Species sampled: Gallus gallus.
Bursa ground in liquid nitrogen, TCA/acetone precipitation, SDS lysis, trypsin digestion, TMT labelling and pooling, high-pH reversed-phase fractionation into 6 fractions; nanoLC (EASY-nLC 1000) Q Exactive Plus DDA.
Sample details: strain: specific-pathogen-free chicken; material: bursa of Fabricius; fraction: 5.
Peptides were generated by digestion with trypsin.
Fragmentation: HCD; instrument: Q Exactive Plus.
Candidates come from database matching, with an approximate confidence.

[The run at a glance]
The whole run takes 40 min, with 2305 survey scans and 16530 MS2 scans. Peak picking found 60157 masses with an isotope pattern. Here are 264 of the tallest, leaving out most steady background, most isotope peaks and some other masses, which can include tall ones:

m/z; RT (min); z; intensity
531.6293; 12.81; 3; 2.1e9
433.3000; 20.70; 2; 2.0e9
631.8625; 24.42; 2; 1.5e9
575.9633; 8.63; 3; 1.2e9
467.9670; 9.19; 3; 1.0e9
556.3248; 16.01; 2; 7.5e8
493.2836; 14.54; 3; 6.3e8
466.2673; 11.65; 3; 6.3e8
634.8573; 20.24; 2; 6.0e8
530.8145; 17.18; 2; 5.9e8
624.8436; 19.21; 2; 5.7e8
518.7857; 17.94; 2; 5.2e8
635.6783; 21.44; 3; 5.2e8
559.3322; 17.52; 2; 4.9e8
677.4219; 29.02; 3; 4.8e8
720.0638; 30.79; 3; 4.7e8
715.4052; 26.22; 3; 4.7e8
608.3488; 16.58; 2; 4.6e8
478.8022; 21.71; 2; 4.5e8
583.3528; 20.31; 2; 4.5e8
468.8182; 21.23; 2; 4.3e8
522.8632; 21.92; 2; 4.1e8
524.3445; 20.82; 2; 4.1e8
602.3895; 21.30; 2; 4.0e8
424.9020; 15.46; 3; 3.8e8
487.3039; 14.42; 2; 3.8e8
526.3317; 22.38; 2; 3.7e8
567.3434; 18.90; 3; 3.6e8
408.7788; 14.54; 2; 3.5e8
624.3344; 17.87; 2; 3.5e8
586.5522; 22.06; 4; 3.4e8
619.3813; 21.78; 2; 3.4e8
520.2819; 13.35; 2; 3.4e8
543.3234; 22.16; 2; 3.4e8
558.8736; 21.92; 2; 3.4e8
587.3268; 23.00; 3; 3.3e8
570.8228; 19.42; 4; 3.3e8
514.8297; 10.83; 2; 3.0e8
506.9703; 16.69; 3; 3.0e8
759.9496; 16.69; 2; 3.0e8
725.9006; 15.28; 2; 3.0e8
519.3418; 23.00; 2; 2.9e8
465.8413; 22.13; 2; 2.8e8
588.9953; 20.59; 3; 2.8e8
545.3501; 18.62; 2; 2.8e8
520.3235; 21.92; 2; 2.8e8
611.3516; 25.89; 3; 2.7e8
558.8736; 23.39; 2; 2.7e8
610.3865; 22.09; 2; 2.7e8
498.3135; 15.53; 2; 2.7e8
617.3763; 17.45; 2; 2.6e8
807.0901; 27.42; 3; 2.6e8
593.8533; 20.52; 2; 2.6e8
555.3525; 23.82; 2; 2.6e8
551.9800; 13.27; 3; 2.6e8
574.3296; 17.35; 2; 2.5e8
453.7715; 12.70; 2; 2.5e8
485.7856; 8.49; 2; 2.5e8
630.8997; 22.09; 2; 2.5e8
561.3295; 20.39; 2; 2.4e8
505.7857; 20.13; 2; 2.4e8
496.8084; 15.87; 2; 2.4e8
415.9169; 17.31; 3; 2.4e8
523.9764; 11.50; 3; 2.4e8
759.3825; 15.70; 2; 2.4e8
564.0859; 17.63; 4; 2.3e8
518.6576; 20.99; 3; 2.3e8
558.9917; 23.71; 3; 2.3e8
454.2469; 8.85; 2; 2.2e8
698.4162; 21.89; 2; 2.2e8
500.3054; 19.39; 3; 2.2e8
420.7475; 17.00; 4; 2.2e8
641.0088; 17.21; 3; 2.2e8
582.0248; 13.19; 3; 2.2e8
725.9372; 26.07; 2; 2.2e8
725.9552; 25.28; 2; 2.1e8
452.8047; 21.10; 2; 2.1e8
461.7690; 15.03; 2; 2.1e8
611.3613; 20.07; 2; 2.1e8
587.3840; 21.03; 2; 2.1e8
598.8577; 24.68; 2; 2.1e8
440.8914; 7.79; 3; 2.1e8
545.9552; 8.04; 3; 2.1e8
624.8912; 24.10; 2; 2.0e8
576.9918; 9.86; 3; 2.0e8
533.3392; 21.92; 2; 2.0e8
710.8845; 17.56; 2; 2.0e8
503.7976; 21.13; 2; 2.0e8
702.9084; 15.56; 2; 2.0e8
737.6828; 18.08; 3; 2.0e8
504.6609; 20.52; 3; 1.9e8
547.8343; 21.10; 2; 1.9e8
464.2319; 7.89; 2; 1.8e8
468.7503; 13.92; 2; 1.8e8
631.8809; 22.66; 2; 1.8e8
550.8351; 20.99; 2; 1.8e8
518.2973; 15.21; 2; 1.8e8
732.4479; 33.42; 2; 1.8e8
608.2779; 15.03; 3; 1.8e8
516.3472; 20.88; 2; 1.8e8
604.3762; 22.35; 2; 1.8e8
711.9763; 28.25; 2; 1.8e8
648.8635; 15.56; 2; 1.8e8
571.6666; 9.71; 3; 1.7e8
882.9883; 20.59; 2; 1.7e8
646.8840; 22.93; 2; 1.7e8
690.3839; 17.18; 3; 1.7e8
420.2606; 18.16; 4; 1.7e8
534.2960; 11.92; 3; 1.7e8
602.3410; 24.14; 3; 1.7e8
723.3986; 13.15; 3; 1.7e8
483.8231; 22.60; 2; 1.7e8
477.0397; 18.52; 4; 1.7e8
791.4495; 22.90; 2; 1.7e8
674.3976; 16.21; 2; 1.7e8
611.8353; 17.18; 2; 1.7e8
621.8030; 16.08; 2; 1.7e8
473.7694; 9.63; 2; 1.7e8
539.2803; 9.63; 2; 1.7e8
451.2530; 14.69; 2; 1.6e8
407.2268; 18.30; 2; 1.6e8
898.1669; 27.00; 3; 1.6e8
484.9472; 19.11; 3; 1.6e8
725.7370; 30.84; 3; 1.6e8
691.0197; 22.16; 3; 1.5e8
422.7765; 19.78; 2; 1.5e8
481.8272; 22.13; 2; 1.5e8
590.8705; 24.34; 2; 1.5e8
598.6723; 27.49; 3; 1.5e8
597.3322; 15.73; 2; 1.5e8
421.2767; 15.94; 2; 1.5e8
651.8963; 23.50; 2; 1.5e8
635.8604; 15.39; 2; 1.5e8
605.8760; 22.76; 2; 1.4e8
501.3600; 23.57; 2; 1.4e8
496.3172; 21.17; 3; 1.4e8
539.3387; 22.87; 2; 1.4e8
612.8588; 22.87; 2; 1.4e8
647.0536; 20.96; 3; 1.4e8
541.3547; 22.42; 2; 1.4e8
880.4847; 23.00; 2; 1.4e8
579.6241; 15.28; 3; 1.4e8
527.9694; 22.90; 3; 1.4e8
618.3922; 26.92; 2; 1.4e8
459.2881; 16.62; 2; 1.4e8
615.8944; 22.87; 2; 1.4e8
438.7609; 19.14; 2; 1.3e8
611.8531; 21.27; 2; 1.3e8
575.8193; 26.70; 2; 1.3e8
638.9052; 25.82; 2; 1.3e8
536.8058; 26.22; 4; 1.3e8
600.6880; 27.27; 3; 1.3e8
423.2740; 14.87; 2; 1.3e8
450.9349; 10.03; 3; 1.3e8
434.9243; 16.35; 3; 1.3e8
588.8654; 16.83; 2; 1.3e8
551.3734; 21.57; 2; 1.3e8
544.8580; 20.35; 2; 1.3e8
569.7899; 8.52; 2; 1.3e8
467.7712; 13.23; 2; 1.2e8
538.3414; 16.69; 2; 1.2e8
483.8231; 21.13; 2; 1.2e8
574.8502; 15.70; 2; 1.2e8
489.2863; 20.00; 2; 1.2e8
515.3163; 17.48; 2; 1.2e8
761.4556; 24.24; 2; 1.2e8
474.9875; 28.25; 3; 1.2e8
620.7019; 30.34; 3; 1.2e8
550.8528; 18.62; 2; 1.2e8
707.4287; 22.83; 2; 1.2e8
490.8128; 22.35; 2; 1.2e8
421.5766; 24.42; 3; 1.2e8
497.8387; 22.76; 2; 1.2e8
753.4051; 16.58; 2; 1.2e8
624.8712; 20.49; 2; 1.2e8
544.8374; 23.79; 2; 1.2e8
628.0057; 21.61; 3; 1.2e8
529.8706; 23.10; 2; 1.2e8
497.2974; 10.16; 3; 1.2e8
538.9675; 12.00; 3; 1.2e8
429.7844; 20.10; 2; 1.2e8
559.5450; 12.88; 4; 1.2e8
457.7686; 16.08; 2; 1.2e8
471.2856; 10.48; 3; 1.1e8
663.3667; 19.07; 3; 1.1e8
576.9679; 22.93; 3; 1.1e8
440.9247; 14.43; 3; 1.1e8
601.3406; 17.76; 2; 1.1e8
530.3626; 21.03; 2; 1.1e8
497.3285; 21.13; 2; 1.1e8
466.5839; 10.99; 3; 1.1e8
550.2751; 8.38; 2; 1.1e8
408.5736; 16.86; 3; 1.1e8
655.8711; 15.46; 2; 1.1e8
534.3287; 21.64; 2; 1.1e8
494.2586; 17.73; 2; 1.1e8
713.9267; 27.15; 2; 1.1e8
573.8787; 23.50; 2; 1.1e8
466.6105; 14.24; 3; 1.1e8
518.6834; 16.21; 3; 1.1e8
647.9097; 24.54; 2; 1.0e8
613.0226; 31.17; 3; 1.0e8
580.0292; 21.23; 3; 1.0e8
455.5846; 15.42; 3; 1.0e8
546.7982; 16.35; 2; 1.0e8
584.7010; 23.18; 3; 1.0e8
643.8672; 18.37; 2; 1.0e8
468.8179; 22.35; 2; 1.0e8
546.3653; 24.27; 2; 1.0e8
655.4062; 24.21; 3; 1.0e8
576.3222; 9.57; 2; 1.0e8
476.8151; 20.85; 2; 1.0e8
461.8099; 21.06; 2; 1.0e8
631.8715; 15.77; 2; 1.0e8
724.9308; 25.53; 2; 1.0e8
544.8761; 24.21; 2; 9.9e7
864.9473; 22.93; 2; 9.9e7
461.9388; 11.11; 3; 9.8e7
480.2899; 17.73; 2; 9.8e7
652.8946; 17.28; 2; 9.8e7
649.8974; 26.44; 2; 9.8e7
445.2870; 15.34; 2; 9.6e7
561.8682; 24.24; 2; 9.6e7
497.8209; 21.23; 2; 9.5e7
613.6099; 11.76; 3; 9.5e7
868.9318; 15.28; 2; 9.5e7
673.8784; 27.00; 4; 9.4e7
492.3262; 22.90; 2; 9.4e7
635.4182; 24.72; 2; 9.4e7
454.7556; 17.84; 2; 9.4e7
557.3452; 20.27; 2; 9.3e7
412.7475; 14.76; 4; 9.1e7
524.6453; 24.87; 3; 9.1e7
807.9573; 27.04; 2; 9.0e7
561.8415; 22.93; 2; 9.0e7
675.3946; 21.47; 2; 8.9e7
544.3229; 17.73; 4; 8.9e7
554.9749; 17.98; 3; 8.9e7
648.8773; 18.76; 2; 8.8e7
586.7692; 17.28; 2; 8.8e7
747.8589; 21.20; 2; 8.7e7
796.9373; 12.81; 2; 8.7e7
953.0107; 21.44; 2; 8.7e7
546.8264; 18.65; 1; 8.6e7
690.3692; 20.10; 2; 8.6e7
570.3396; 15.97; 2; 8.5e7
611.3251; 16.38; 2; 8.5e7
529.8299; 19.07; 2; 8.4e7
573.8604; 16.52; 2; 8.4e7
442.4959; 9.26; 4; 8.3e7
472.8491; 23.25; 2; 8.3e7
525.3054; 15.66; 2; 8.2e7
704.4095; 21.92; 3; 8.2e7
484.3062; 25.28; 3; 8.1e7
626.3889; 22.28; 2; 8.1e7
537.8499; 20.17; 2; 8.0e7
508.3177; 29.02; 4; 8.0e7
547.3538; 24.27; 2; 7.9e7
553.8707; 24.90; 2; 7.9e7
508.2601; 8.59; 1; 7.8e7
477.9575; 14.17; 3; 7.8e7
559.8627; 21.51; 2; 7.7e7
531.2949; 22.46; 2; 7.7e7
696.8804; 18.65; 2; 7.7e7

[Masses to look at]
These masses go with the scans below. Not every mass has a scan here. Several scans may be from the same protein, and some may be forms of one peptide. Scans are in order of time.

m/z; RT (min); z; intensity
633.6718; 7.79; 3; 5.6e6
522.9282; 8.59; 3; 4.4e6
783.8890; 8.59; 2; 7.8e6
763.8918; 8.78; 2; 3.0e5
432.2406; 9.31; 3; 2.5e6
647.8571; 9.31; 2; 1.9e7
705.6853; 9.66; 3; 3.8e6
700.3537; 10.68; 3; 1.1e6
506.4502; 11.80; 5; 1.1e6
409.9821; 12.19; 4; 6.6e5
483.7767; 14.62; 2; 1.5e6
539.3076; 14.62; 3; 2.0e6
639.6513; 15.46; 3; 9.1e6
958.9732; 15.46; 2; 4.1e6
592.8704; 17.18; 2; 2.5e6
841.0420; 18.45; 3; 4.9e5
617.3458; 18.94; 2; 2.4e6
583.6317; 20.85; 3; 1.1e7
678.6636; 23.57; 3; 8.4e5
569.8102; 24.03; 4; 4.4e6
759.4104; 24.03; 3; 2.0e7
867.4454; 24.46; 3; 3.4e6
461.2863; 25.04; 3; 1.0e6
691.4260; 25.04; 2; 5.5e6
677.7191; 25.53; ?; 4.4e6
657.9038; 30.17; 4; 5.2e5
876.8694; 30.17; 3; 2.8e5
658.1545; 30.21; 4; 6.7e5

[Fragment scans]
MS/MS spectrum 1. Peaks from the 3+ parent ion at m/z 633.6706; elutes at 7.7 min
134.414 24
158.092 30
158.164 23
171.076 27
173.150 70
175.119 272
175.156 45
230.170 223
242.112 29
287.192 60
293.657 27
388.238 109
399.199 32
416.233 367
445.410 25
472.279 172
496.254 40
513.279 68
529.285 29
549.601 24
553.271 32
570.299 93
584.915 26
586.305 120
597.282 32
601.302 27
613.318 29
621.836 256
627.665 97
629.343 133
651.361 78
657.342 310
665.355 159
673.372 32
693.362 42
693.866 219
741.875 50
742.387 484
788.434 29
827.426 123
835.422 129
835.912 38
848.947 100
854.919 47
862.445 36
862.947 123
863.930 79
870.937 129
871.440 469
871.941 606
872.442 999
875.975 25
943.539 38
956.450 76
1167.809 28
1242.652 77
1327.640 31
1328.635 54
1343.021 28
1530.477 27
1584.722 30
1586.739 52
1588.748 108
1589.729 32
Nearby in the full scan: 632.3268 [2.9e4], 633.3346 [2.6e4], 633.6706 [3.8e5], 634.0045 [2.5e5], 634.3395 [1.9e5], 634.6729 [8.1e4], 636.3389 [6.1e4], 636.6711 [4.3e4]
Identified fragments: no assignments
Possible peptides: unassigned

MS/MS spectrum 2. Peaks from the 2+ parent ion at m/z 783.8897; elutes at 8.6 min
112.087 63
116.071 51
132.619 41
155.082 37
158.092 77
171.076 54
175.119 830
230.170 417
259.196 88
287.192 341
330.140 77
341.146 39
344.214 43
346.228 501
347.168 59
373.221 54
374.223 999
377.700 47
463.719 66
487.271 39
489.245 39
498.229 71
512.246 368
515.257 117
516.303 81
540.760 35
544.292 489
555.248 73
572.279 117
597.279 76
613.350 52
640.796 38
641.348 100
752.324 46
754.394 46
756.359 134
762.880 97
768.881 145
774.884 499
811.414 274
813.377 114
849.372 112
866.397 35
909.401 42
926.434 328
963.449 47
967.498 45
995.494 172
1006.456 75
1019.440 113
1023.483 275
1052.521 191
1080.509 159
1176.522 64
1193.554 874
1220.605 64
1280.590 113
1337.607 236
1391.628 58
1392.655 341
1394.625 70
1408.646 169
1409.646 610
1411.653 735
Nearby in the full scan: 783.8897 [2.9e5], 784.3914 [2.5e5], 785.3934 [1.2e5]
Identified fragments: 112.087 Imm-R-NH3, 155.082 GP internal, 158.092 y1-NH3, 171.076 P(+15.99)G internal, 175.119 y1, 230.170 cleaved tag, 259.196 a1, 287.192 b1, 330.140 y3-NH3, 341.146 PAGD internal, 346.228 a2, 347.168 y3, 374.223 b2, 463.719 y10²⁺, 487.271 b3, 498.229 y5-NH3, 512.246 y11²⁺, 515.257 y5, 540.760 y12²⁺, 544.292 b4, 555.248 y6-NH3, 572.279 y6, 597.279 y13²⁺, 613.350 a5, 640.796 y14²⁺, 641.348 b5, 754.394 b6, 756.359 y8, 774.884 precursor-H2O²⁺, 811.414 b7, 813.377 y9, 909.401 y10-NH3, 926.434 y10, 967.498 a9, 995.494 b9, 1006.456 y11-NH3, 1023.483 y11, 1052.521 b10, 1080.509 y12, 1176.522 y13-NH3, 1193.554 y13, 1220.605 b12, 1280.590 y14, 1392.655 b14
Possible peptides:
* (+229.16)-GSP(+15.99)GPP(+15.99)GPSGPAGDR	fairly confident, 90%

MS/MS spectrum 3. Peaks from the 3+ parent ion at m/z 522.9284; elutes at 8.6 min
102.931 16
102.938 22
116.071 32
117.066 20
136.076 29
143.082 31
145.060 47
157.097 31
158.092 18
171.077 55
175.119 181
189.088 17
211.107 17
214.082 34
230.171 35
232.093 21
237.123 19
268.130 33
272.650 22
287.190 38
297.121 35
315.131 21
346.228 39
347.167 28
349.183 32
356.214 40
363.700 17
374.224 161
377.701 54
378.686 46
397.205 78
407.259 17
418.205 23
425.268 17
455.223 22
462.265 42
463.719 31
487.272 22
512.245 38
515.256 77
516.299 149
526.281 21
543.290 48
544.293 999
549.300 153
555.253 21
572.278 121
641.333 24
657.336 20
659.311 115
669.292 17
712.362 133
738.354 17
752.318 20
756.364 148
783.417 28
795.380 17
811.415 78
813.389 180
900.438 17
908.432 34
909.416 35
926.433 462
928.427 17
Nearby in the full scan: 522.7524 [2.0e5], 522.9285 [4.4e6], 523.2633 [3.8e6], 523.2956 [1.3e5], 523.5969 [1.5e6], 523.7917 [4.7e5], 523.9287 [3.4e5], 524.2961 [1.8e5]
The same neutral mass as scan 2, at another charge and at about the same time. Shared peaks include scan 2's y3, y5, y6, y8, y9, y10, y10²⁺ and y11²⁺.
Identified fragments: 117.066 SG-CO internal, 143.082 P(+15.99)G-CO internal, 145.060 SG internal, 158.092 y1-NH3, 171.077 P(+15.99)G internal, 175.119 y1, 211.107 PP(+15.99) internal, 230.171 cleaved tag, 268.130 P(+15.99)GP internal, 287.190 b1, 346.228 a2, 347.167 y3, 356.214 b2-H2O, 374.224 b2, 378.686 y8²⁺, 418.205 y4, 463.719 y10²⁺, 487.272 b3, 512.245 y11²⁺, 515.256 y5, 516.299 a4, 526.281 b4-H2O, 544.293 b4, 555.253 y6-NH3, 572.278 y6, 659.311 y7, 738.354 y8-H2O, 756.364 y8, 783.417 a7, 795.380 y9-H2O, 811.415 b7, 813.389 y9, 926.433 y10
Possible peptides:
* (+229.16)-GSP(+15.99)GPP(+15.99)GPSGPAGDR	fairly confident, 90%

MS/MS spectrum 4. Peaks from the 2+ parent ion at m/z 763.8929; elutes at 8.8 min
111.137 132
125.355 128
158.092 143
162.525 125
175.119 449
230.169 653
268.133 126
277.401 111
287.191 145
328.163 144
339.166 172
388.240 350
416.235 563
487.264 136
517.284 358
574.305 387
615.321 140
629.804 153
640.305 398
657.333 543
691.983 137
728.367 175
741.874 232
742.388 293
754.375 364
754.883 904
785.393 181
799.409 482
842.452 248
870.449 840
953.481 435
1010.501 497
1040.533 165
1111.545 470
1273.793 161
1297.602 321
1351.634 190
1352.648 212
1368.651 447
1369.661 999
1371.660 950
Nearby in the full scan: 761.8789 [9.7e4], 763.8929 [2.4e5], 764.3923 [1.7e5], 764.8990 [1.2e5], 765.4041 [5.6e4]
Identified fragments: 158.092 y1-NH3, 175.119 y1, 230.169 cleaved tag, 287.191 b1, 339.166 AP(+15.99)GP internal, 388.240 a2, 416.235 b2, 487.264 y5, 517.284 b3, 574.305 b4, 640.305 y7-NH3, 657.333 y7, 728.367 y8, 742.388 b6, 754.883 precursor-H2O²⁺, 785.393 y9, 799.409 b7, 842.452 a8, 870.449 b8, 953.481 y11, 1010.501 y12, 1040.533 b10, 1111.545 y13, 1352.648 b14
Possible peptides:
* (+229.16)-GETGPAGAP(+15.99)GPAGSR	leaning, 75%
* other	doubtful, 25%

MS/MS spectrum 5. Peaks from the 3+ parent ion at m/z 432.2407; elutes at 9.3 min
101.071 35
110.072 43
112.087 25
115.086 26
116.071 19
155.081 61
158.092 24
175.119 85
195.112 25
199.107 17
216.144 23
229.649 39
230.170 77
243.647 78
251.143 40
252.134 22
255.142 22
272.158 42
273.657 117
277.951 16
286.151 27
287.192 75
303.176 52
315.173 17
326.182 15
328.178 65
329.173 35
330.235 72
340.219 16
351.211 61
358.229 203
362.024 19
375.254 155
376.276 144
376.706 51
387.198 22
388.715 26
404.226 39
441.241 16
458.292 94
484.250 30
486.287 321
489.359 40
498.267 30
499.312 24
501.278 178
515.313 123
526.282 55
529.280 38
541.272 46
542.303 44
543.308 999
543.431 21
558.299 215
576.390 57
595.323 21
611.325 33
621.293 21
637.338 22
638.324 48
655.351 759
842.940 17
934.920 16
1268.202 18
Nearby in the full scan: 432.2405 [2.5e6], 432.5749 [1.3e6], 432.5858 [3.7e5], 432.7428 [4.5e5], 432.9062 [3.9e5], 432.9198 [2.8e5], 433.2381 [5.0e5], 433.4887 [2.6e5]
Identified fragments: 101.071 Imm-Q, 112.087 Imm-R-NH3, 155.081 GP internal, 158.092 y1-NH3, 175.119 y1, 195.112 PP internal, 199.107 PT internal, 230.170 cleaved tag, 251.143 y5²⁺, 252.134 GPP internal, 286.151 y3-NH3, 287.192 b1, 303.176 y3, 328.178 y7²⁺, 330.235 a2, 340.219 b2-H2O, 358.229 b2, 376.706 y8²⁺, 387.198 y4-NH3, 404.226 y4, 458.292 a3, 484.250 y5-NH3, 486.287 b3, 501.278 y5, 515.313 a4, 526.282 b4-NH3, 541.272 y6-NH3, 543.308 b4, 558.299 y6, 637.338 y7-H2O, 638.324 y7-NH3, 655.351 y7
Possible peptides:
* (+229.16)-GAQGPPGPTGAR	confident, 99%

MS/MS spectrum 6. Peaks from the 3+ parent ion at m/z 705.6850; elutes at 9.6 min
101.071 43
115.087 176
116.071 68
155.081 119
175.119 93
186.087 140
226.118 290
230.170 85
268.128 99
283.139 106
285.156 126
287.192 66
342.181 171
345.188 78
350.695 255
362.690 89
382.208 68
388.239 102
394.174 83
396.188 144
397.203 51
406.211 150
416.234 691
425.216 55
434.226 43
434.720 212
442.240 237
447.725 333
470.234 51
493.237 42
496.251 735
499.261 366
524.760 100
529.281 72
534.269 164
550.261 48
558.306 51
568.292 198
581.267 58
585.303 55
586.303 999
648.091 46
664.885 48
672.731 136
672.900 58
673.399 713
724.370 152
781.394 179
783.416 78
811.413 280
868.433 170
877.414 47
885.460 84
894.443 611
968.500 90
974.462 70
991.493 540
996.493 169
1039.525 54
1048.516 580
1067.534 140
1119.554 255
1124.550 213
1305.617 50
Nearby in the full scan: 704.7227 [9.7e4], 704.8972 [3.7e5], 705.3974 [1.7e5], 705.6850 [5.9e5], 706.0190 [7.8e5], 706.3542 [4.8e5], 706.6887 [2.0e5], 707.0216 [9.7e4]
Identified fragments: 101.071 Imm-Q, 155.081 GP internal, 175.119 y1, 186.087 QG internal, 226.118 PQ internal, 230.170 cleaved tag, 268.128 P(+15.99)GP internal, 283.139 GPQ internal, 287.192 b1, 345.188 y3, 362.690 y7²⁺, 388.239 a2, 396.188 P(+15.99)GPQ internal, 416.234 b2, 425.216 y4-NH3, 442.240 y4, 447.725 y9²⁺, 493.237 PP(+15.99)GPQ internal, 496.251 y10²⁺, 499.261 y5, 524.760 y11²⁺, 529.281 b3, 550.261 PP(+15.99)GPQG internal, 558.306 a4, 568.292 b4-H2O, 581.267 P(+15.99)GPQGQ internal, 586.303 b4, 724.370 y7, 781.394 y8, 783.416 a6, 811.413 b6, 868.433 b7, 877.414 y9-NH3, 894.443 y9, 968.500 a8, 974.462 y10-NH3, 991.493 y10, 996.493 b8, 1048.516 y11, 1067.534 b9, 1119.554 y12, 1124.550 b10
Possible peptides:
* (+229.16)-GEP(+15.99)GPQGQAGPP(+15.99)GPQGPP(+15.99)GR	leaning, 75%
* other	doubtful, 25%

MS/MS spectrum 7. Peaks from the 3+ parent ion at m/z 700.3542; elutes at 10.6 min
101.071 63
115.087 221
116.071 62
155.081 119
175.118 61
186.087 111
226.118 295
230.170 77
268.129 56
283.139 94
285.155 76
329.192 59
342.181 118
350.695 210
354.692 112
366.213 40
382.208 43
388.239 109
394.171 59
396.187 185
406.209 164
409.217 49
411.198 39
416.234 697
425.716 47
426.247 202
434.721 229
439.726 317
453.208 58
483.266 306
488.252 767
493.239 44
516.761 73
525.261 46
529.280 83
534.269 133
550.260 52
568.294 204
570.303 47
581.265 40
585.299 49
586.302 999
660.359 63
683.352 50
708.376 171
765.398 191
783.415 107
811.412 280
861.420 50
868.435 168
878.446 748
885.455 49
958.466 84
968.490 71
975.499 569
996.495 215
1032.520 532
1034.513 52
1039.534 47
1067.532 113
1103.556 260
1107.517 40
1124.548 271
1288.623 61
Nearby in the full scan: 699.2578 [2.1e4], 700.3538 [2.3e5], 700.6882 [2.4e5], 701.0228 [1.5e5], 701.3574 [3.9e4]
Identified fragments: 101.071 Imm-Q, 155.081 GP internal, 175.118 y1, 186.087 QG internal, 226.118 PQ internal, 230.170 cleaved tag, 268.129 P(+15.99)GP internal, 283.139 GPQ internal, 329.192 y3, 354.692 y7²⁺, 388.239 a2, 396.187 P(+15.99)GPQ internal, 409.217 y4-NH3, 411.198 PQGQ internal, 416.234 b2, 426.247 y4, 439.726 y9²⁺, 453.208 P(+15.99)GPQG internal, 483.266 y5, 488.252 y10²⁺, 493.239 PP(+15.99)GPQ internal, 516.761 y11²⁺, 529.280 b3, 534.269 PQGPPG internal, 550.260 PP(+15.99)GPQG internal, 568.294 b4-H2O, 581.265 P(+15.99)GPQGQ internal, 586.302 b4, 683.352 b5, 708.376 y7, 765.398 y8, 783.415 a6, 811.412 b6, 861.420 y9-NH3, 868.435 b7, 878.446 y9, 958.466 y10-NH3, 975.499 y10, 996.495 b8, 1032.520 y11, 1039.534 a9, 1067.532 b9, 1103.556 y12, 1107.517 b10-NH3, 1124.548 b10
Possible peptides:
* (+229.16)-GEP(+15.99)GPQGQAGPP(+15.99)GPQGPPGR	fairly confident, 90%

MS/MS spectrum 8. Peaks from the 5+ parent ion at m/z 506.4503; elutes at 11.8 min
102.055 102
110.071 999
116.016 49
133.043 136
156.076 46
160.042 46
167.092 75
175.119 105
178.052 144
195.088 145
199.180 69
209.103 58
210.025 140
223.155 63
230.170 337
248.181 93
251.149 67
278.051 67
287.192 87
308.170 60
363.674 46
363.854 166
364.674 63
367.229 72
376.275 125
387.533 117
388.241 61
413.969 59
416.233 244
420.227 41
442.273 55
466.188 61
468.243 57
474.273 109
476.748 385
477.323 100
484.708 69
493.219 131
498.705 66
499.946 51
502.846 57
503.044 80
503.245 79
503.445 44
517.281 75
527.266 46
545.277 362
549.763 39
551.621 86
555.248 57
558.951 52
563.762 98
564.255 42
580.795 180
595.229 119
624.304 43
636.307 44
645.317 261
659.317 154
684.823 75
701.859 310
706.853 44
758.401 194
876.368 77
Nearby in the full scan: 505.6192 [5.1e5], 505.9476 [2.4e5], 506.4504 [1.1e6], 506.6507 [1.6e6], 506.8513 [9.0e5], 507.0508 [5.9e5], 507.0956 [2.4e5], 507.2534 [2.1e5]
Identified fragments: 102.055 Imm-E, 110.071 Imm-H, 133.043 Imm-C(cam), 167.092 GH-CO internal, 175.119 y1, 195.088 GH internal, 209.103 AH internal, 223.155 HL-CO internal, 230.170 cleaved tag, 251.149 HL internal, 287.192 b1, 308.170 GHL internal, 363.854 y6³⁺, 387.533 y7³⁺, 388.241 a2, 416.233 b2, 466.188 y3, 468.243 y9³⁺, 476.748 y5²⁺, 498.705 b7-NH3²⁺, 502.846 precursor-H2O⁵⁺, 503.044 precursor-NH3⁵⁺, 503.245 precursor-NH3⁵⁺ iso1, 503.445 precursor-NH3⁵⁺ iso2, 517.281 a3, 527.266 b3-H2O, 545.277 b3, 551.621 y11³⁺, 555.248 b8-NH3²⁺, 563.762 b8²⁺, 580.795 y7²⁺, 595.229 y4, 636.307 y8-H2O²⁺, 645.317 y8²⁺, 659.317 b4, 684.823 b10²⁺, 701.859 y9²⁺, 758.401 y10²⁺, 876.368 b6
Possible peptides:
* (+229.16)-GEENC(+57.02)GHLIEAHK(+229.16)EC(+57.02)MR	confident, 99%

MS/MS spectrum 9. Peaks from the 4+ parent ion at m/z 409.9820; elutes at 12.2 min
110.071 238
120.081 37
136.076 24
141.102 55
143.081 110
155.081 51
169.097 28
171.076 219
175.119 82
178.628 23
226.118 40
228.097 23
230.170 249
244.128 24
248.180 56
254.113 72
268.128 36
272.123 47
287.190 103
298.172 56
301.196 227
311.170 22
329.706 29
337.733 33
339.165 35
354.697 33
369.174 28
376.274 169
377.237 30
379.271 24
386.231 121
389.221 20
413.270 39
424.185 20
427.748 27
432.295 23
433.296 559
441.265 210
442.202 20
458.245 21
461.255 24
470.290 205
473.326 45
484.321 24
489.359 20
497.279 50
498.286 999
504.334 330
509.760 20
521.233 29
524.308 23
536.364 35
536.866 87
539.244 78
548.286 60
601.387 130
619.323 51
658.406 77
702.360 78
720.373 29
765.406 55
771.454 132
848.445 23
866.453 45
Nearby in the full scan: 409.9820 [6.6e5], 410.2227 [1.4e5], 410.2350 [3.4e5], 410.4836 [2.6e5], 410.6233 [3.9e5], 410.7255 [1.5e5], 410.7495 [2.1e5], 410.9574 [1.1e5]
Identified fragments: 141.102 PA-CO internal, 143.081 P(+15.99)G-CO internal, 155.081 PG internal, 169.097 PA internal, 171.076 P(+15.99)G internal, 226.118 GPA internal, 230.170 cleaved tag, 254.113 P(+15.99)GT-H2O internal, 268.128 GPP(+15.99) internal, 272.123 P(+15.99)GT internal, 287.190 b1, 301.196 y4²⁺, 329.706 y5²⁺, 339.165 P(+15.99)GPA internal, 369.174 PP(+15.99)GT internal, 376.274 y1, 386.231 y6²⁺, 413.270 a3, 427.748 y7-H2O²⁺, 433.296 y2, 441.265 b3, 470.290 a4, 498.286 b4, 504.334 y3, 539.244 PP(+15.99)GTP(+15.99)G internal, 601.387 y4, 658.406 y5, 765.406 b7, 771.454 y6, 848.445 b8-H2O, 866.453 b8
Possible peptides:
* (+229.16)-GPGGPP(+15.99)GTP(+15.99)GPAGK(+229.16)	leaning, 75%
* other	doubtful, 25%

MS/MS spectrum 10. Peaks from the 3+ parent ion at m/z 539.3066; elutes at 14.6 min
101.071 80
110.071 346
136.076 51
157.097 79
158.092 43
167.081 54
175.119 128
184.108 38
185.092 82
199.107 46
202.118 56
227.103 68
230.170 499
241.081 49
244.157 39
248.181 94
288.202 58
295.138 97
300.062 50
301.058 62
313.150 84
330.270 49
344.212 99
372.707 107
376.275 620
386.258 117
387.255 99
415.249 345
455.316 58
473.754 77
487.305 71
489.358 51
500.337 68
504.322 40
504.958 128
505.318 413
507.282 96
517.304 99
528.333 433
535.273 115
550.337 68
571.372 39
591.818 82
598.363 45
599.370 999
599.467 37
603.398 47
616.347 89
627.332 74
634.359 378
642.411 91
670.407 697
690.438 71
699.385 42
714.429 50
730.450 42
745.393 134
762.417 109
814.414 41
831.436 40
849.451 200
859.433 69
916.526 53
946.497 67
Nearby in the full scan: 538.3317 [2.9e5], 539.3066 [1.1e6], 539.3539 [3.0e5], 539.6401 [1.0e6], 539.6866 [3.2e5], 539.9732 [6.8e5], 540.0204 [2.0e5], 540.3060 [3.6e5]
Identified fragments: 101.071 Imm-Q, 157.097 PS-CO internal, 167.081 PS-H2O internal, 185.092 PS internal, 230.170 cleaved tag, 244.157 y2-H2O²⁺, 295.138 PSQ-H2O internal, 313.150 PSQ internal, 344.212 b1, 372.707 y4-H2O²⁺, 376.275 y1, 387.255 a2, 415.249 b2, 473.754 y6²⁺, 487.305 y2-H2O, 500.337 a3, 505.318 y2, 528.333 b3, 571.372 a4, 599.370 b4, 616.347 y3-H2O, 634.359 y3, 642.411 a5, 670.407 b5, 745.393 y4-NH3, 762.417 y4, 831.436 y5-H2O, 849.451 y5, 946.497 y6
Possible peptides:
* (+229.16)-NAIAAPSQEEK(+229.16)	confident, 99%

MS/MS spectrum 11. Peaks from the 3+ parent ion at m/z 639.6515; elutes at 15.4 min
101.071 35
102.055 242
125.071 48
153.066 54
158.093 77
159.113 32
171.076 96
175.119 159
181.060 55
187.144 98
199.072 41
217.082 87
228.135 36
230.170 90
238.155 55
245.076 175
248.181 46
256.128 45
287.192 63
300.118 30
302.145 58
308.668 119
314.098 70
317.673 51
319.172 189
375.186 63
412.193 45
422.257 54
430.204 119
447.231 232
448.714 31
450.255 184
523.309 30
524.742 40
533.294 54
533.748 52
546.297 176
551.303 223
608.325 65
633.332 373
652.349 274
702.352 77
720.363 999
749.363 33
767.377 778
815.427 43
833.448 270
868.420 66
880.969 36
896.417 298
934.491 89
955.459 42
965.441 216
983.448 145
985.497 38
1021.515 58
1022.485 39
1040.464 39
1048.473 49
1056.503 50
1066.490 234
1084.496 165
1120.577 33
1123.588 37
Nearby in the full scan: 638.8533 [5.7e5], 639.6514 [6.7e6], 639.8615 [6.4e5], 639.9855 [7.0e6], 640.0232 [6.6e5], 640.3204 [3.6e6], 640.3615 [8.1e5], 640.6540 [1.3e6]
Identified fragments: 101.071 Imm-Q, 102.055 Imm-E, 158.093 y1-NH3, 175.119 y1, 199.072 TD-H2O internal, 217.082 TD internal, 228.135 VQ internal, 230.170 cleaved tag, 245.076 DE internal, 287.192 b1, 302.145 y3-NH3, 319.172 y3, 422.257 a2, 430.204 y4-NH3, 447.231 y4, 450.255 b2, 523.309 a3, 533.294 b3-H2O, 546.297 y5, 551.303 b3, 633.332 y6, 652.349 b4, 702.352 y7-H2O, 720.363 y7, 749.363 b5-H2O, 767.377 b5, 833.448 y8, 868.420 a6, 896.417 b6, 934.491 y9, 955.459 a7, 965.441 b7-H2O, 983.448 b7, 1056.503 a8, 1066.490 b8-H2O, 1084.496 b8
Possible peptides:
* (+229.16)-GYTTDESTLSSVQGSR	confident, 99%

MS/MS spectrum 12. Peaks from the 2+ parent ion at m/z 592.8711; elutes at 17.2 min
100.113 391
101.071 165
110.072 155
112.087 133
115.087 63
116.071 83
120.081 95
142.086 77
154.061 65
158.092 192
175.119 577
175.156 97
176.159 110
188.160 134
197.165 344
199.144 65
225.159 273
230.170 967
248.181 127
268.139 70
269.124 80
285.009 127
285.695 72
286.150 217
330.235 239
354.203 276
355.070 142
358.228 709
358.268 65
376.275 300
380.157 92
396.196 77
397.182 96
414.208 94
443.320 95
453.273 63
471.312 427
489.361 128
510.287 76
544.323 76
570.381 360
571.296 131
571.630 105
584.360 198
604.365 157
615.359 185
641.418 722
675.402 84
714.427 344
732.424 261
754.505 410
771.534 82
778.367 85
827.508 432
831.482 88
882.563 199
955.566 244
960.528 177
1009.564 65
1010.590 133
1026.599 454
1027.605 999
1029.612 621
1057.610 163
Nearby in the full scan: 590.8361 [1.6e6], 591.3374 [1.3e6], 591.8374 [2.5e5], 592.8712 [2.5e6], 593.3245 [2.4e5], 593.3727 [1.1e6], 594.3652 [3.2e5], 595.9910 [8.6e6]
Identified fragments: 101.071 Imm-Q, 112.087 Imm-R-NH3, 158.092 y1-NH3, 175.119 y1, 230.170 cleaved tag, 286.150 y2-NH3, 330.235 a1, 358.228 b1, 414.208 y3-NH3, 443.320 a2, 471.312 b2, 544.323 y4, 570.381 b3, 584.360 precursor-NH3²⁺, 615.359 y5, 641.418 b4, 714.427 y6, 754.505 b5, 827.508 y7, 882.563 b6
Possible peptides:
* (+229.16)-QIVALQQR	confident, 99%

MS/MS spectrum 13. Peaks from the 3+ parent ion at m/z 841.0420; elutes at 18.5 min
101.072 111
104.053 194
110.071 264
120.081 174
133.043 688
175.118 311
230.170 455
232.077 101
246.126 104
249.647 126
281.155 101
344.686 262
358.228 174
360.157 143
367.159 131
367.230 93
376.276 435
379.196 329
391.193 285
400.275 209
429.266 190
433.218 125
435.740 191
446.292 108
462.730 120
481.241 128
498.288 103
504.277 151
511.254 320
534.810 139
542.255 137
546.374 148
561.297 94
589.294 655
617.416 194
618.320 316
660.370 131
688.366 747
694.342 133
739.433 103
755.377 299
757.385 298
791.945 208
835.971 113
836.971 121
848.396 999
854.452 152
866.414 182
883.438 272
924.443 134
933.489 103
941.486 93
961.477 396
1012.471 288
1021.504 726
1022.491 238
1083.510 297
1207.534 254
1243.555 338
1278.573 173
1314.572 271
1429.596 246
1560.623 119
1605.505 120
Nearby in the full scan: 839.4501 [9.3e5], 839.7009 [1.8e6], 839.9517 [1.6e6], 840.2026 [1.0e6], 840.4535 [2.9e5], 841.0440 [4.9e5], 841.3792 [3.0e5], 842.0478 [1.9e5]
Identified fragments: 101.072 Imm-Q, 104.053 Imm-M, 110.071 Imm-H, 133.043 Imm-C(cam), 175.118 y1, 230.170 cleaved tag, 232.077 AC(+57.02) internal, 358.228 b1, 360.157 IMD internal, 391.193 y3, 429.266 b2, 433.218 y7-H2O²⁺, 504.277 y4, 542.255 y9²⁺, 561.297 a3, 589.294 b3, 618.320 y5, 660.370 a4, 688.366 b4, 755.377 y6, 848.396 b5, 866.414 y7-NH3, 883.438 y7, 933.489 a6, 961.477 b6, 1012.471 y8, 1083.510 y9, 1207.534 b8, 1243.555 y10, 1278.573 b9, 1314.572 y11, 1429.596 y12, 1560.623 y13
Possible peptides:
* (+229.16)-QAC(+57.02)VC(+57.02)IMDAC(+57.02)AEQHNLSER	fairly confident, 90%

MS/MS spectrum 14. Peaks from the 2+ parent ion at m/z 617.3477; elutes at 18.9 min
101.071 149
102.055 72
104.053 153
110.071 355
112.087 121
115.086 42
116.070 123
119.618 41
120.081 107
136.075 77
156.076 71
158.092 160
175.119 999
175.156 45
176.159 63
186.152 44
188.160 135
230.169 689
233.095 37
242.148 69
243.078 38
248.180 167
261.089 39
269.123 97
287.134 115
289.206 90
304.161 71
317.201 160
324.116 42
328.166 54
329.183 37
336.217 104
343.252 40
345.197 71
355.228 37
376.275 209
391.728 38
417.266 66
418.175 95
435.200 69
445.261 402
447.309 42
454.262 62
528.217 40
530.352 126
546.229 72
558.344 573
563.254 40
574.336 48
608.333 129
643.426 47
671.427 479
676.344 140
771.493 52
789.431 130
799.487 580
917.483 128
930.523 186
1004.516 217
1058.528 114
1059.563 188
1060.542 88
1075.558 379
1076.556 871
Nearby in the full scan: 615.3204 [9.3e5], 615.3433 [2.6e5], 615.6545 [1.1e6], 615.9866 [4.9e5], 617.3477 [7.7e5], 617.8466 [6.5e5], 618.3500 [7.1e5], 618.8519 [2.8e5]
Identified fragments: 101.071 Imm-Q, 102.055 Imm-E, 104.053 Imm-M, 112.087 Imm-R-NH3, 158.092 y1-NH3, 175.119 y1, 230.169 cleaved tag, 233.095 ME-CO internal, 242.148 QL internal, 243.078 ME-H2O internal, 261.089 ME internal, 287.134 y2-NH3, 289.206 a1, 304.161 y2, 317.201 b1, 417.266 a2, 418.175 y3-NH3, 435.200 y3, 445.261 b2, 530.352 a3, 546.229 y4-NH3, 558.344 b3, 563.254 y4, 608.333 precursor-H2O²⁺, 671.427 b4, 676.344 y5, 771.493 a5, 789.431 y6, 799.487 b5, 917.483 y7, 930.523 b6, 1059.563 b7
Possible peptides:
* (+229.16)-SQLLQMER	confident, 99%

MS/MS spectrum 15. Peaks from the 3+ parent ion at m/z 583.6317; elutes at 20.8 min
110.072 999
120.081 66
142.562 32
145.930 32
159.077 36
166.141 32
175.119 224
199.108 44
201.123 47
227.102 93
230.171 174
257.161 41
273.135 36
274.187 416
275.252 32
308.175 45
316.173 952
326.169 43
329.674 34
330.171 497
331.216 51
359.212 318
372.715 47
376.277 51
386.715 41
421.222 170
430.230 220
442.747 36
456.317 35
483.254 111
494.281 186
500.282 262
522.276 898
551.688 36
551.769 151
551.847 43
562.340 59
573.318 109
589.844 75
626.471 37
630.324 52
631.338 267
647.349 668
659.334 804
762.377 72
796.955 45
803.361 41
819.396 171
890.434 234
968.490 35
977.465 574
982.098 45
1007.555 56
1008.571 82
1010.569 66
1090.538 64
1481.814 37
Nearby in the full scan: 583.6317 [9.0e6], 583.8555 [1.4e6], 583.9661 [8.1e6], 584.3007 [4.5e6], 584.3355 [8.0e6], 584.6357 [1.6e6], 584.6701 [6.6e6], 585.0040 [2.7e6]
Identified fragments: 110.072 Imm-H, 120.081 Imm-F, 159.077 SA internal, 175.119 y1, 199.108 PE-CO internal, 201.123 IS internal, 227.102 PE internal, 230.171 cleaved tag, 257.161 y2-NH3, 274.187 y2, 326.169 PEV internal, 330.171 b3²⁺, 331.216 a1, 359.212 b1, 386.715 b4²⁺, 421.222 b5-H2O²⁺, 430.230 b5²⁺, 483.254 y4-NH3, 494.281 a2, 500.282 y4, 522.276 b2, 551.769 b8²⁺, 630.324 y5-NH3, 631.338 a3, 647.349 y5, 659.334 b3, 762.377 y6, 819.396 y7, 890.434 y8, 977.465 y9
Possible peptides:
* (+229.16)-EYHISAGDFPEVR	confident, 99%

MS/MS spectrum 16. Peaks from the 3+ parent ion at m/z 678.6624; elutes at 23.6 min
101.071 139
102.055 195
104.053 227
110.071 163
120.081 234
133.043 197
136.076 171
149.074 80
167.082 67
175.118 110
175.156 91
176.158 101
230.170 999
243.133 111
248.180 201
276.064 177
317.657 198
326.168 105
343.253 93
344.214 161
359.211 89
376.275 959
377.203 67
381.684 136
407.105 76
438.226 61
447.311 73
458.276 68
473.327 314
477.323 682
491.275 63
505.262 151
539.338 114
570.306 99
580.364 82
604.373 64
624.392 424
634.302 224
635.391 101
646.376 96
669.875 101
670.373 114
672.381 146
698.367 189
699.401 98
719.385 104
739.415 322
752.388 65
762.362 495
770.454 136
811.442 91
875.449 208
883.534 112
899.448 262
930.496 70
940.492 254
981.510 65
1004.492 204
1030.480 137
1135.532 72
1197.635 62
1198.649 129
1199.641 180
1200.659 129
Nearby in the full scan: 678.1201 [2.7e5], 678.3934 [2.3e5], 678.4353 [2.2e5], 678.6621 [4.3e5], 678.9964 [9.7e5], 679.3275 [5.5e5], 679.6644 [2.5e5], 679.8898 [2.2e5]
Identified fragments: 101.071 Imm-Q, 102.055 Imm-E, 104.053 Imm-M, 120.081 Imm-F, 133.043 Imm-C(cam), 230.170 cleaved tag, 243.133 LE internal, 276.064 C(+57.02)D internal, 376.275 y1, 377.203 b1, 407.105 MC(+57.02)D internal, 477.323 y2, 505.262 b2, 570.306 b3-CH4SO, 624.392 y3, 634.302 b3, 698.367 b4-CH4SO, 739.415 y4, 762.362 b4, 875.449 b5, 899.448 y5, 940.492 b6-CH4SO, 1004.492 b6, 1030.480 y6, 1135.532 b7
Possible peptides:
* (+229.16)-M(+15.99)QEQLEMC(+57.02)DFTK(+229.16)	confident, 99%

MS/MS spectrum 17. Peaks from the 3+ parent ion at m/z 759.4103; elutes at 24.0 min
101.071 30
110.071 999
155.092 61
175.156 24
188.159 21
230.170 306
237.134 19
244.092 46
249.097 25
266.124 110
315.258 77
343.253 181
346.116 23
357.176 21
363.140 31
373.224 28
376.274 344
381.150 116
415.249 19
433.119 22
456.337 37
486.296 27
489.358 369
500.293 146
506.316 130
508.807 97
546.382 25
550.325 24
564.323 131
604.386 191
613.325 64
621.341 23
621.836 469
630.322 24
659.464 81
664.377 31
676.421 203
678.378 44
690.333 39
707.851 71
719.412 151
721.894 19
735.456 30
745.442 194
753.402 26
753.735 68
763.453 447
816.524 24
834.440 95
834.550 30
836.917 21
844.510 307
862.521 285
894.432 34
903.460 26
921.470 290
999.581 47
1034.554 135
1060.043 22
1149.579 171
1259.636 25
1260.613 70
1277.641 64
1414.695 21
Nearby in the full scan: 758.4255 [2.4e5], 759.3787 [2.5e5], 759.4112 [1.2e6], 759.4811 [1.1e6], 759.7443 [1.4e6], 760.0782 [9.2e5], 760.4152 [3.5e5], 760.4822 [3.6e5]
Identified fragments: 101.071 Imm-Q, 110.071 Imm-H, 230.170 cleaved tag, 237.134 VH internal, 244.092 QD internal, 266.124 HQ internal, 315.258 a1, 343.253 b1, 357.176 QDL internal, 376.274 y1, 381.150 HQD internal, 433.119 SDDD internal, 489.358 y2, 500.293 b7²⁺, 506.316 b2, 564.323 b8²⁺, 604.386 y3, 613.325 b9-NH3²⁺, 621.836 b9²⁺, 630.322 y9-H2O²⁺, 676.421 b4, 678.378 b10²⁺, 707.851 y10²⁺, 719.412 y4, 721.894 b11²⁺, 735.456 a5, 745.442 b5-H2O, 753.402 precursor-H2O³⁺, 753.735 precursor-NH3³⁺, 763.453 b5, 834.440 y5, 836.917 b13²⁺, 844.510 b6-H2O, 862.521 b6, 894.432 b14²⁺, 903.460 y6-H2O, 921.470 y6, 999.581 b7, 1034.554 y7, 1149.579 y8, 1259.636 y9-H2O, 1260.613 y9-NH3, 1277.641 y9, 1414.695 y10
Possible peptides:
* (+229.16)-IYVASVHQDLSDDDIK(+229.16)	confident, 99%

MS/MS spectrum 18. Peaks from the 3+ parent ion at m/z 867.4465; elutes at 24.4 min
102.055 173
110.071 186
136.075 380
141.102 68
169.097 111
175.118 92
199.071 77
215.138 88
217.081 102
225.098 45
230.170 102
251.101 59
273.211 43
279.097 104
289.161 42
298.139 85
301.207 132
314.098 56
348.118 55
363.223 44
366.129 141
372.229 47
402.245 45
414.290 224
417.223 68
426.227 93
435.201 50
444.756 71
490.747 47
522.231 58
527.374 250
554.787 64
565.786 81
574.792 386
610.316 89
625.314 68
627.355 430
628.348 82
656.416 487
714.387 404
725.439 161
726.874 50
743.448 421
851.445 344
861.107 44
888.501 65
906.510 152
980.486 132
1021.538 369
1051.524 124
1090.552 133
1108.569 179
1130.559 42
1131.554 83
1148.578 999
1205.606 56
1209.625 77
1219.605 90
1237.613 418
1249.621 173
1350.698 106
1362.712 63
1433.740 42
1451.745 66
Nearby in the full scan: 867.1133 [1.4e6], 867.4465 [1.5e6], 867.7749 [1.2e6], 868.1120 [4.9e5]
Identified fragments: 102.055 Imm-E, 110.071 Imm-H, 136.075 Imm-Y, 141.102 PA-CO internal, 169.097 PA internal, 175.118 y1, 199.071 ES-H2O internal, 215.138 LT internal, 217.081 ES internal, 225.098 HS internal, 230.170 cleaved tag, 251.101 SY internal, 273.211 a1, 279.097 YD internal, 289.161 y2, 298.139 PAE internal, 301.207 b1, 348.118 SYD-H2O internal, 366.129 SYD internal, 402.245 y3, 414.290 b2, 417.223 y7-H2O²⁺, 426.227 y7²⁺, 435.201 PAEH internal, 490.747 y8²⁺, 522.231 PAEHS internal, 527.374 b3, 565.786 y10-H2O²⁺, 574.792 y10²⁺, 625.314 y11²⁺, 627.355 y5, 656.416 b4, 714.387 y6, 725.439 b5-H2O, 743.448 b5, 851.445 y7, 861.107 precursor-H2O³⁺, 888.501 b6-H2O, 906.510 b6, 980.486 y8, 1021.538 b7, 1051.524 y9, 1090.552 b8-H2O, 1108.569 b8, 1130.559 y10-H2O, 1131.554 y10-NH3, 1148.578 y10, 1219.605 b9-H2O, 1237.613 b9, 1249.621 y11, 1350.698 b10, 1362.712 y12, 1433.740 b11-H2O, 1451.745 b11
Possible peptides:
* (+229.16)-AILESYDSELTPAEHSPQLNR at M+1	confident, 99%

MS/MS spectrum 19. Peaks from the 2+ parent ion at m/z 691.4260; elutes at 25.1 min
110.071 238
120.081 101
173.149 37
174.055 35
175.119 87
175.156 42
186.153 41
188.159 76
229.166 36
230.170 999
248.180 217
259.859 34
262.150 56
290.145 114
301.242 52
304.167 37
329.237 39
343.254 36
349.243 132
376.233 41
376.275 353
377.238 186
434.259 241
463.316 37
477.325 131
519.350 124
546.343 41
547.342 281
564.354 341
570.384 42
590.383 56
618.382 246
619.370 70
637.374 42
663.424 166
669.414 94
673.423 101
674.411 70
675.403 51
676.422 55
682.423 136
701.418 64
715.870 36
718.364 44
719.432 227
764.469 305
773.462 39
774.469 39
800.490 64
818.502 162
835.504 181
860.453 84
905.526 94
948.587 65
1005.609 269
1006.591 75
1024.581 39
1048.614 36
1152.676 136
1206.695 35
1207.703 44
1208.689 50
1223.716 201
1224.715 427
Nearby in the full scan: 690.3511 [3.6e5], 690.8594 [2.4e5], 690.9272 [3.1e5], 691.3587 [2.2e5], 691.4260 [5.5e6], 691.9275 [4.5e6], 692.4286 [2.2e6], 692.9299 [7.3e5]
Identified fragments: 120.081 Imm-F, 230.170 cleaved tag, 349.243 a1, 376.275 y1, 377.238 b1, 434.259 b2, 477.325 y2, 519.350 a3, 546.343 y3-H2O, 547.342 b3, 564.354 y3, 590.383 a4, 618.382 b4, 663.424 y4, 682.423 precursor-H2O²⁺, 701.418 b5-H2O, 719.432 b5, 764.469 y5, 800.490 b6-H2O, 818.502 b6, 835.504 y6, 905.526 b7, 948.587 y7, 1005.609 y8, 1006.591 b8
Possible peptides:
* (+229.16)-FGLATVSTK(+229.16)	confident, 99%

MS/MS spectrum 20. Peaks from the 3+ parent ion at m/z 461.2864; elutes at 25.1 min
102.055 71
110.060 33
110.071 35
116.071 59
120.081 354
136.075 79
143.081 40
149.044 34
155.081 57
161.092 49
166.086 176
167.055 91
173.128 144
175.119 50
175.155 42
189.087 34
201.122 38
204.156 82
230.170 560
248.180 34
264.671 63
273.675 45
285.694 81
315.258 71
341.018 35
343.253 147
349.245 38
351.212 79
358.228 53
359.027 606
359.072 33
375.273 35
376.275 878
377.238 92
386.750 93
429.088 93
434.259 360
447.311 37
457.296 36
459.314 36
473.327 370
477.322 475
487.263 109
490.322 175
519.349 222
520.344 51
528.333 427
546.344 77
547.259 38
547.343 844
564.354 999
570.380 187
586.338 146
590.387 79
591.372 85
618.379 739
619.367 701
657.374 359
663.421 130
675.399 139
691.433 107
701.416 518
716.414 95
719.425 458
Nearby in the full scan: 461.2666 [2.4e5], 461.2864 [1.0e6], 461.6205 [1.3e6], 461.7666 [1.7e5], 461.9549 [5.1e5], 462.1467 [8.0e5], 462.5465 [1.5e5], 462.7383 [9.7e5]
Same neutral mass as scan 19, at another charge and at about the same time. Shared peaks include that scan's b2, b3, b4, b5, y1, y2, y3 and y4.
Identified fragments: 120.081 Imm-F, 161.092 ST-CO internal, 173.128 TV-CO internal, 189.087 ST internal, 201.122 TV internal, 230.170 cleaved tag, 273.675 y3-H2O²⁺, 349.245 a1, 376.275 y1, 377.238 b1, 434.259 b2, 459.314 y2-H2O, 477.322 y2, 519.349 a3, 546.344 y3-H2O, 547.343 b3, 564.354 y3, 590.387 a4, 618.379 b4, 663.421 y4, 691.433 a5, 701.416 b5-H2O, 719.425 b5
Possible peptides:
* (+229.16)-FGLATVSTK(+229.16)	confident, 99%

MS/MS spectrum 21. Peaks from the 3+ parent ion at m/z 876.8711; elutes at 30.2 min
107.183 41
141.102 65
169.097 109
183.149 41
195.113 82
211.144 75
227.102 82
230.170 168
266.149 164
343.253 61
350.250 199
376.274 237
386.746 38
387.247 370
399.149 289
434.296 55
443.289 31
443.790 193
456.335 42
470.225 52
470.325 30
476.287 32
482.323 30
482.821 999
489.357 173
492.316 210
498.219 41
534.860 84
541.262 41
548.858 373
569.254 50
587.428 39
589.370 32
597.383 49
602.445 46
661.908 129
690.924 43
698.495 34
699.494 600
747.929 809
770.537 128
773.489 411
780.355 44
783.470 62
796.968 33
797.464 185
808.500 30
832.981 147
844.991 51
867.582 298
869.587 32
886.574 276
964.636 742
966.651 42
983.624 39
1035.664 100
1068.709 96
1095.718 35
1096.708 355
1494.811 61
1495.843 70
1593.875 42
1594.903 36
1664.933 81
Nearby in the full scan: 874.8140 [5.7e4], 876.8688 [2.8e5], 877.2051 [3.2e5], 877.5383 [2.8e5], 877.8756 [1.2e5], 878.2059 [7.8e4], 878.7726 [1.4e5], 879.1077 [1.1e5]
Identified fragments: 141.102 AP-CO internal, 169.097 AP internal, 183.149 IP-CO internal, 195.113 PP internal, 211.144 IP internal, 227.102 PE internal, 230.170 cleaved tag, 266.149 APP internal, 350.250 y4²⁺, 376.274 y1, 387.247 b3²⁺, 399.149 PEGD internal, 434.296 y6²⁺, 443.790 b4²⁺, 476.287 PPAPL internal, 482.821 y7²⁺, 489.357 y2, 492.316 b5²⁺, 498.219 PEGDV internal, 548.858 b6²⁺, 569.254 PEGDVA internal, 587.428 b1, 589.370 PPAPLL internal, 597.383 b7²⁺, 602.445 y3, 661.908 b8²⁺, 699.494 y4, 747.929 b10²⁺, 770.537 y5, 773.489 b3, 797.464 b11²⁺, 832.981 b12²⁺, 867.582 y6, 886.574 b4, 964.636 y7, 983.624 b5, 1035.664 y8, 1068.709 a6, 1096.708 b6
Possible peptides:
* (+229.16)-K(+229.16)ADIPLPEGDVAPPAPLLK(+229.16)	confident, 99%

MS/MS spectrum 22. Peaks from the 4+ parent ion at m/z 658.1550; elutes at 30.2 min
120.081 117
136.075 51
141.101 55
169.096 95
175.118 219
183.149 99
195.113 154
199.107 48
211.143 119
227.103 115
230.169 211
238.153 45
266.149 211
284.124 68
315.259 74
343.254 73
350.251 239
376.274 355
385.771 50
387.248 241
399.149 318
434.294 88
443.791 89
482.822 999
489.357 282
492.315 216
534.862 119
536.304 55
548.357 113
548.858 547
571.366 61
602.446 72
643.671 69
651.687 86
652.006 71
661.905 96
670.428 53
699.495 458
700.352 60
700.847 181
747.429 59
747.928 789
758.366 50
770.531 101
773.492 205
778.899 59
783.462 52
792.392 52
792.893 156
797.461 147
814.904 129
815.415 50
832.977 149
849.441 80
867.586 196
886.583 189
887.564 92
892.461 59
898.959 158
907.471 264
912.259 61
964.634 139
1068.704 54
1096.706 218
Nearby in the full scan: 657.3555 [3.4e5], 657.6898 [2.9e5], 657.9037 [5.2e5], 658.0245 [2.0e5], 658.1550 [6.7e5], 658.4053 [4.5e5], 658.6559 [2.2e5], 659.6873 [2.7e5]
Identified fragments: 141.101 AP-CO internal, 169.096 AP internal, 183.149 IP-CO internal, 195.113 PP internal, 199.107 PE-CO internal, 211.143 IP internal, 227.103 PE internal, 230.169 cleaved tag, 266.149 APP internal, 284.124 PEG internal, 350.251 y4²⁺, 376.274 y1, 385.771 y5²⁺, 387.248 b3²⁺, 399.149 PEGD internal, 434.294 y6²⁺, 443.791 b4²⁺, 482.822 y7²⁺, 489.357 y2, 492.315 b5²⁺, 548.858 b6²⁺, 602.446 y3, 661.905 b8²⁺, 699.495 y4, 747.928 b10²⁺, 770.531 y5, 773.492 b3, 797.461 b11²⁺, 832.977 b12²⁺, 867.586 y6, 886.583 b4, 964.634 y7, 1096.706 b6
Possible peptides:
* (+229.16)-K(+229.16)ADIPLPEGDVAPPAPLLK(+229.16) at M+1	confident, 99%

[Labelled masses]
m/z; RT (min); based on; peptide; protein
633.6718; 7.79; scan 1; unknown; -
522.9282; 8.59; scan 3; (+229.16)-GSP(+15.99)GPP(+15.99)GPSGPAGDR; COL3A1
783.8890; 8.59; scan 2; (+229.16)-GSP(+15.99)GPP(+15.99)GPSGPAGDR; COL3A1
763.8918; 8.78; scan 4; (+229.16)-GETGPAGAP(+15.99)GPAGSR (uncertain); COL3A1, if the peptide is right
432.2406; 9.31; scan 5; (+229.16)-GAQGPPGPTGAR; a variant or close relative of COL3A1
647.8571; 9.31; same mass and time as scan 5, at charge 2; (+229.16)-GAQGPPGPTGAR; a variant or close relative of COL3A1
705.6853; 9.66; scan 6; (+229.16)-GEP(+15.99)GPQGQAGPP(+15.99)GPQGPP(+15.99)GR (uncertain); COL3A1, if the peptide is right
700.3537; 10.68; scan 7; (+229.16)-GEP(+15.99)GPQGQAGPP(+15.99)GPQGPPGR; COL3A1
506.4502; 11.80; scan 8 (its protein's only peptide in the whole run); (+229.16)-GEENC(+57.02)GHLIEAHK(+229.16)EC(+57.02)MR; COX17 (rests on one peptide)
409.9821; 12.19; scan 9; (+229.16)-GPGGPP(+15.99)GTP(+15.99)GPAGK(+229.16) (uncertain); COL3A1, if the peptide is right
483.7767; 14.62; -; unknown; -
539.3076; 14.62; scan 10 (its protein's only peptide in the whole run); (+229.16)-NAIAAPSQEEK(+229.16); ABCA8 (rests on one peptide)
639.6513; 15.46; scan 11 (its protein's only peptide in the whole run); (+229.16)-GYTTDESTLSSVQGSR; FXR1 (rests on one peptide)
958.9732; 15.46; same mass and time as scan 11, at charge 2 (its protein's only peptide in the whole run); (+229.16)-GYTTDESTLSSVQGSR; FXR1 (rests on one peptide)
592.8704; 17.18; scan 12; (+229.16)-QIVALQQR; MAD1L1
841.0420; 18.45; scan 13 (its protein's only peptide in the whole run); (+229.16)-QAC(+57.02)VC(+57.02)IMDAC(+57.02)AEQHNLSER; NCKAP1L (rests on one peptide)
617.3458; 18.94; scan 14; (+229.16)-SQLLQMER; MAD1L1
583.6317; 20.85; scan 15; (+229.16)-EYHISAGDFPEVR; EHD4
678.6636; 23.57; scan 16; (+229.16)-M(+15.99)QEQLEMC(+57.02)DFTK(+229.16); EHD4
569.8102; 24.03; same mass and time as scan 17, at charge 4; (+229.16)-IYVASVHQDLSDDDIK(+229.16); PUF60
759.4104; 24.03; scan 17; (+229.16)-IYVASVHQDLSDDDIK(+229.16); PUF60
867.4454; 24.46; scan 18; (+229.16)-AILESYDSELTPAEHSPQLNR at M+1; MAD1L1
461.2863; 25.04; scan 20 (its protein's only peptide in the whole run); (+229.16)-FGLATVSTK(+229.16); SARNP (rests on one peptide)
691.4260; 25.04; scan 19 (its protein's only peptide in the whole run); (+229.16)-FGLATVSTK(+229.16); SARNP (rests on one peptide)
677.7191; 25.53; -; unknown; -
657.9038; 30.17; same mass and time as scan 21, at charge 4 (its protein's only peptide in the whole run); (+229.16)-K(+229.16)ADIPLPEGDVAPPAPLLK(+229.16); ATP6V0A2 (rests on one peptide)
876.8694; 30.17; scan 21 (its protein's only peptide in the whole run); (+229.16)-K(+229.16)ADIPLPEGDVAPPAPLLK(+229.16); ATP6V0A2 (rests on one peptide)
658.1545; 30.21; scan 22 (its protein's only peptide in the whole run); (+229.16)-K(+229.16)ADIPLPEGDVAPPAPLLK(+229.16) at M+1; ATP6V0A2 (rests on one peptide)

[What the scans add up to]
- Scans 2, 3, 5 and 7: 3 peptides of Collagen alpha-1(III) chain (Fragments) (COL3A1, P12105) or of its close relatives. Scans 4, 6 and 9 may belong here too.
- Scans 12, 14 and 18: 3 peptides of Mitotic spindle assembly checkpoint protein MAD1 (MAD1L1, A0A8V0ZC99). These scans cover residues 85-92, 360-367 and 436-456 of its 740 residues.
- Scans 15 and 16: 2 peptides of EH domain containing 4 (EHD4, F1NV47). These scans cover residues 349-361 and 363-374 of its 542 residues.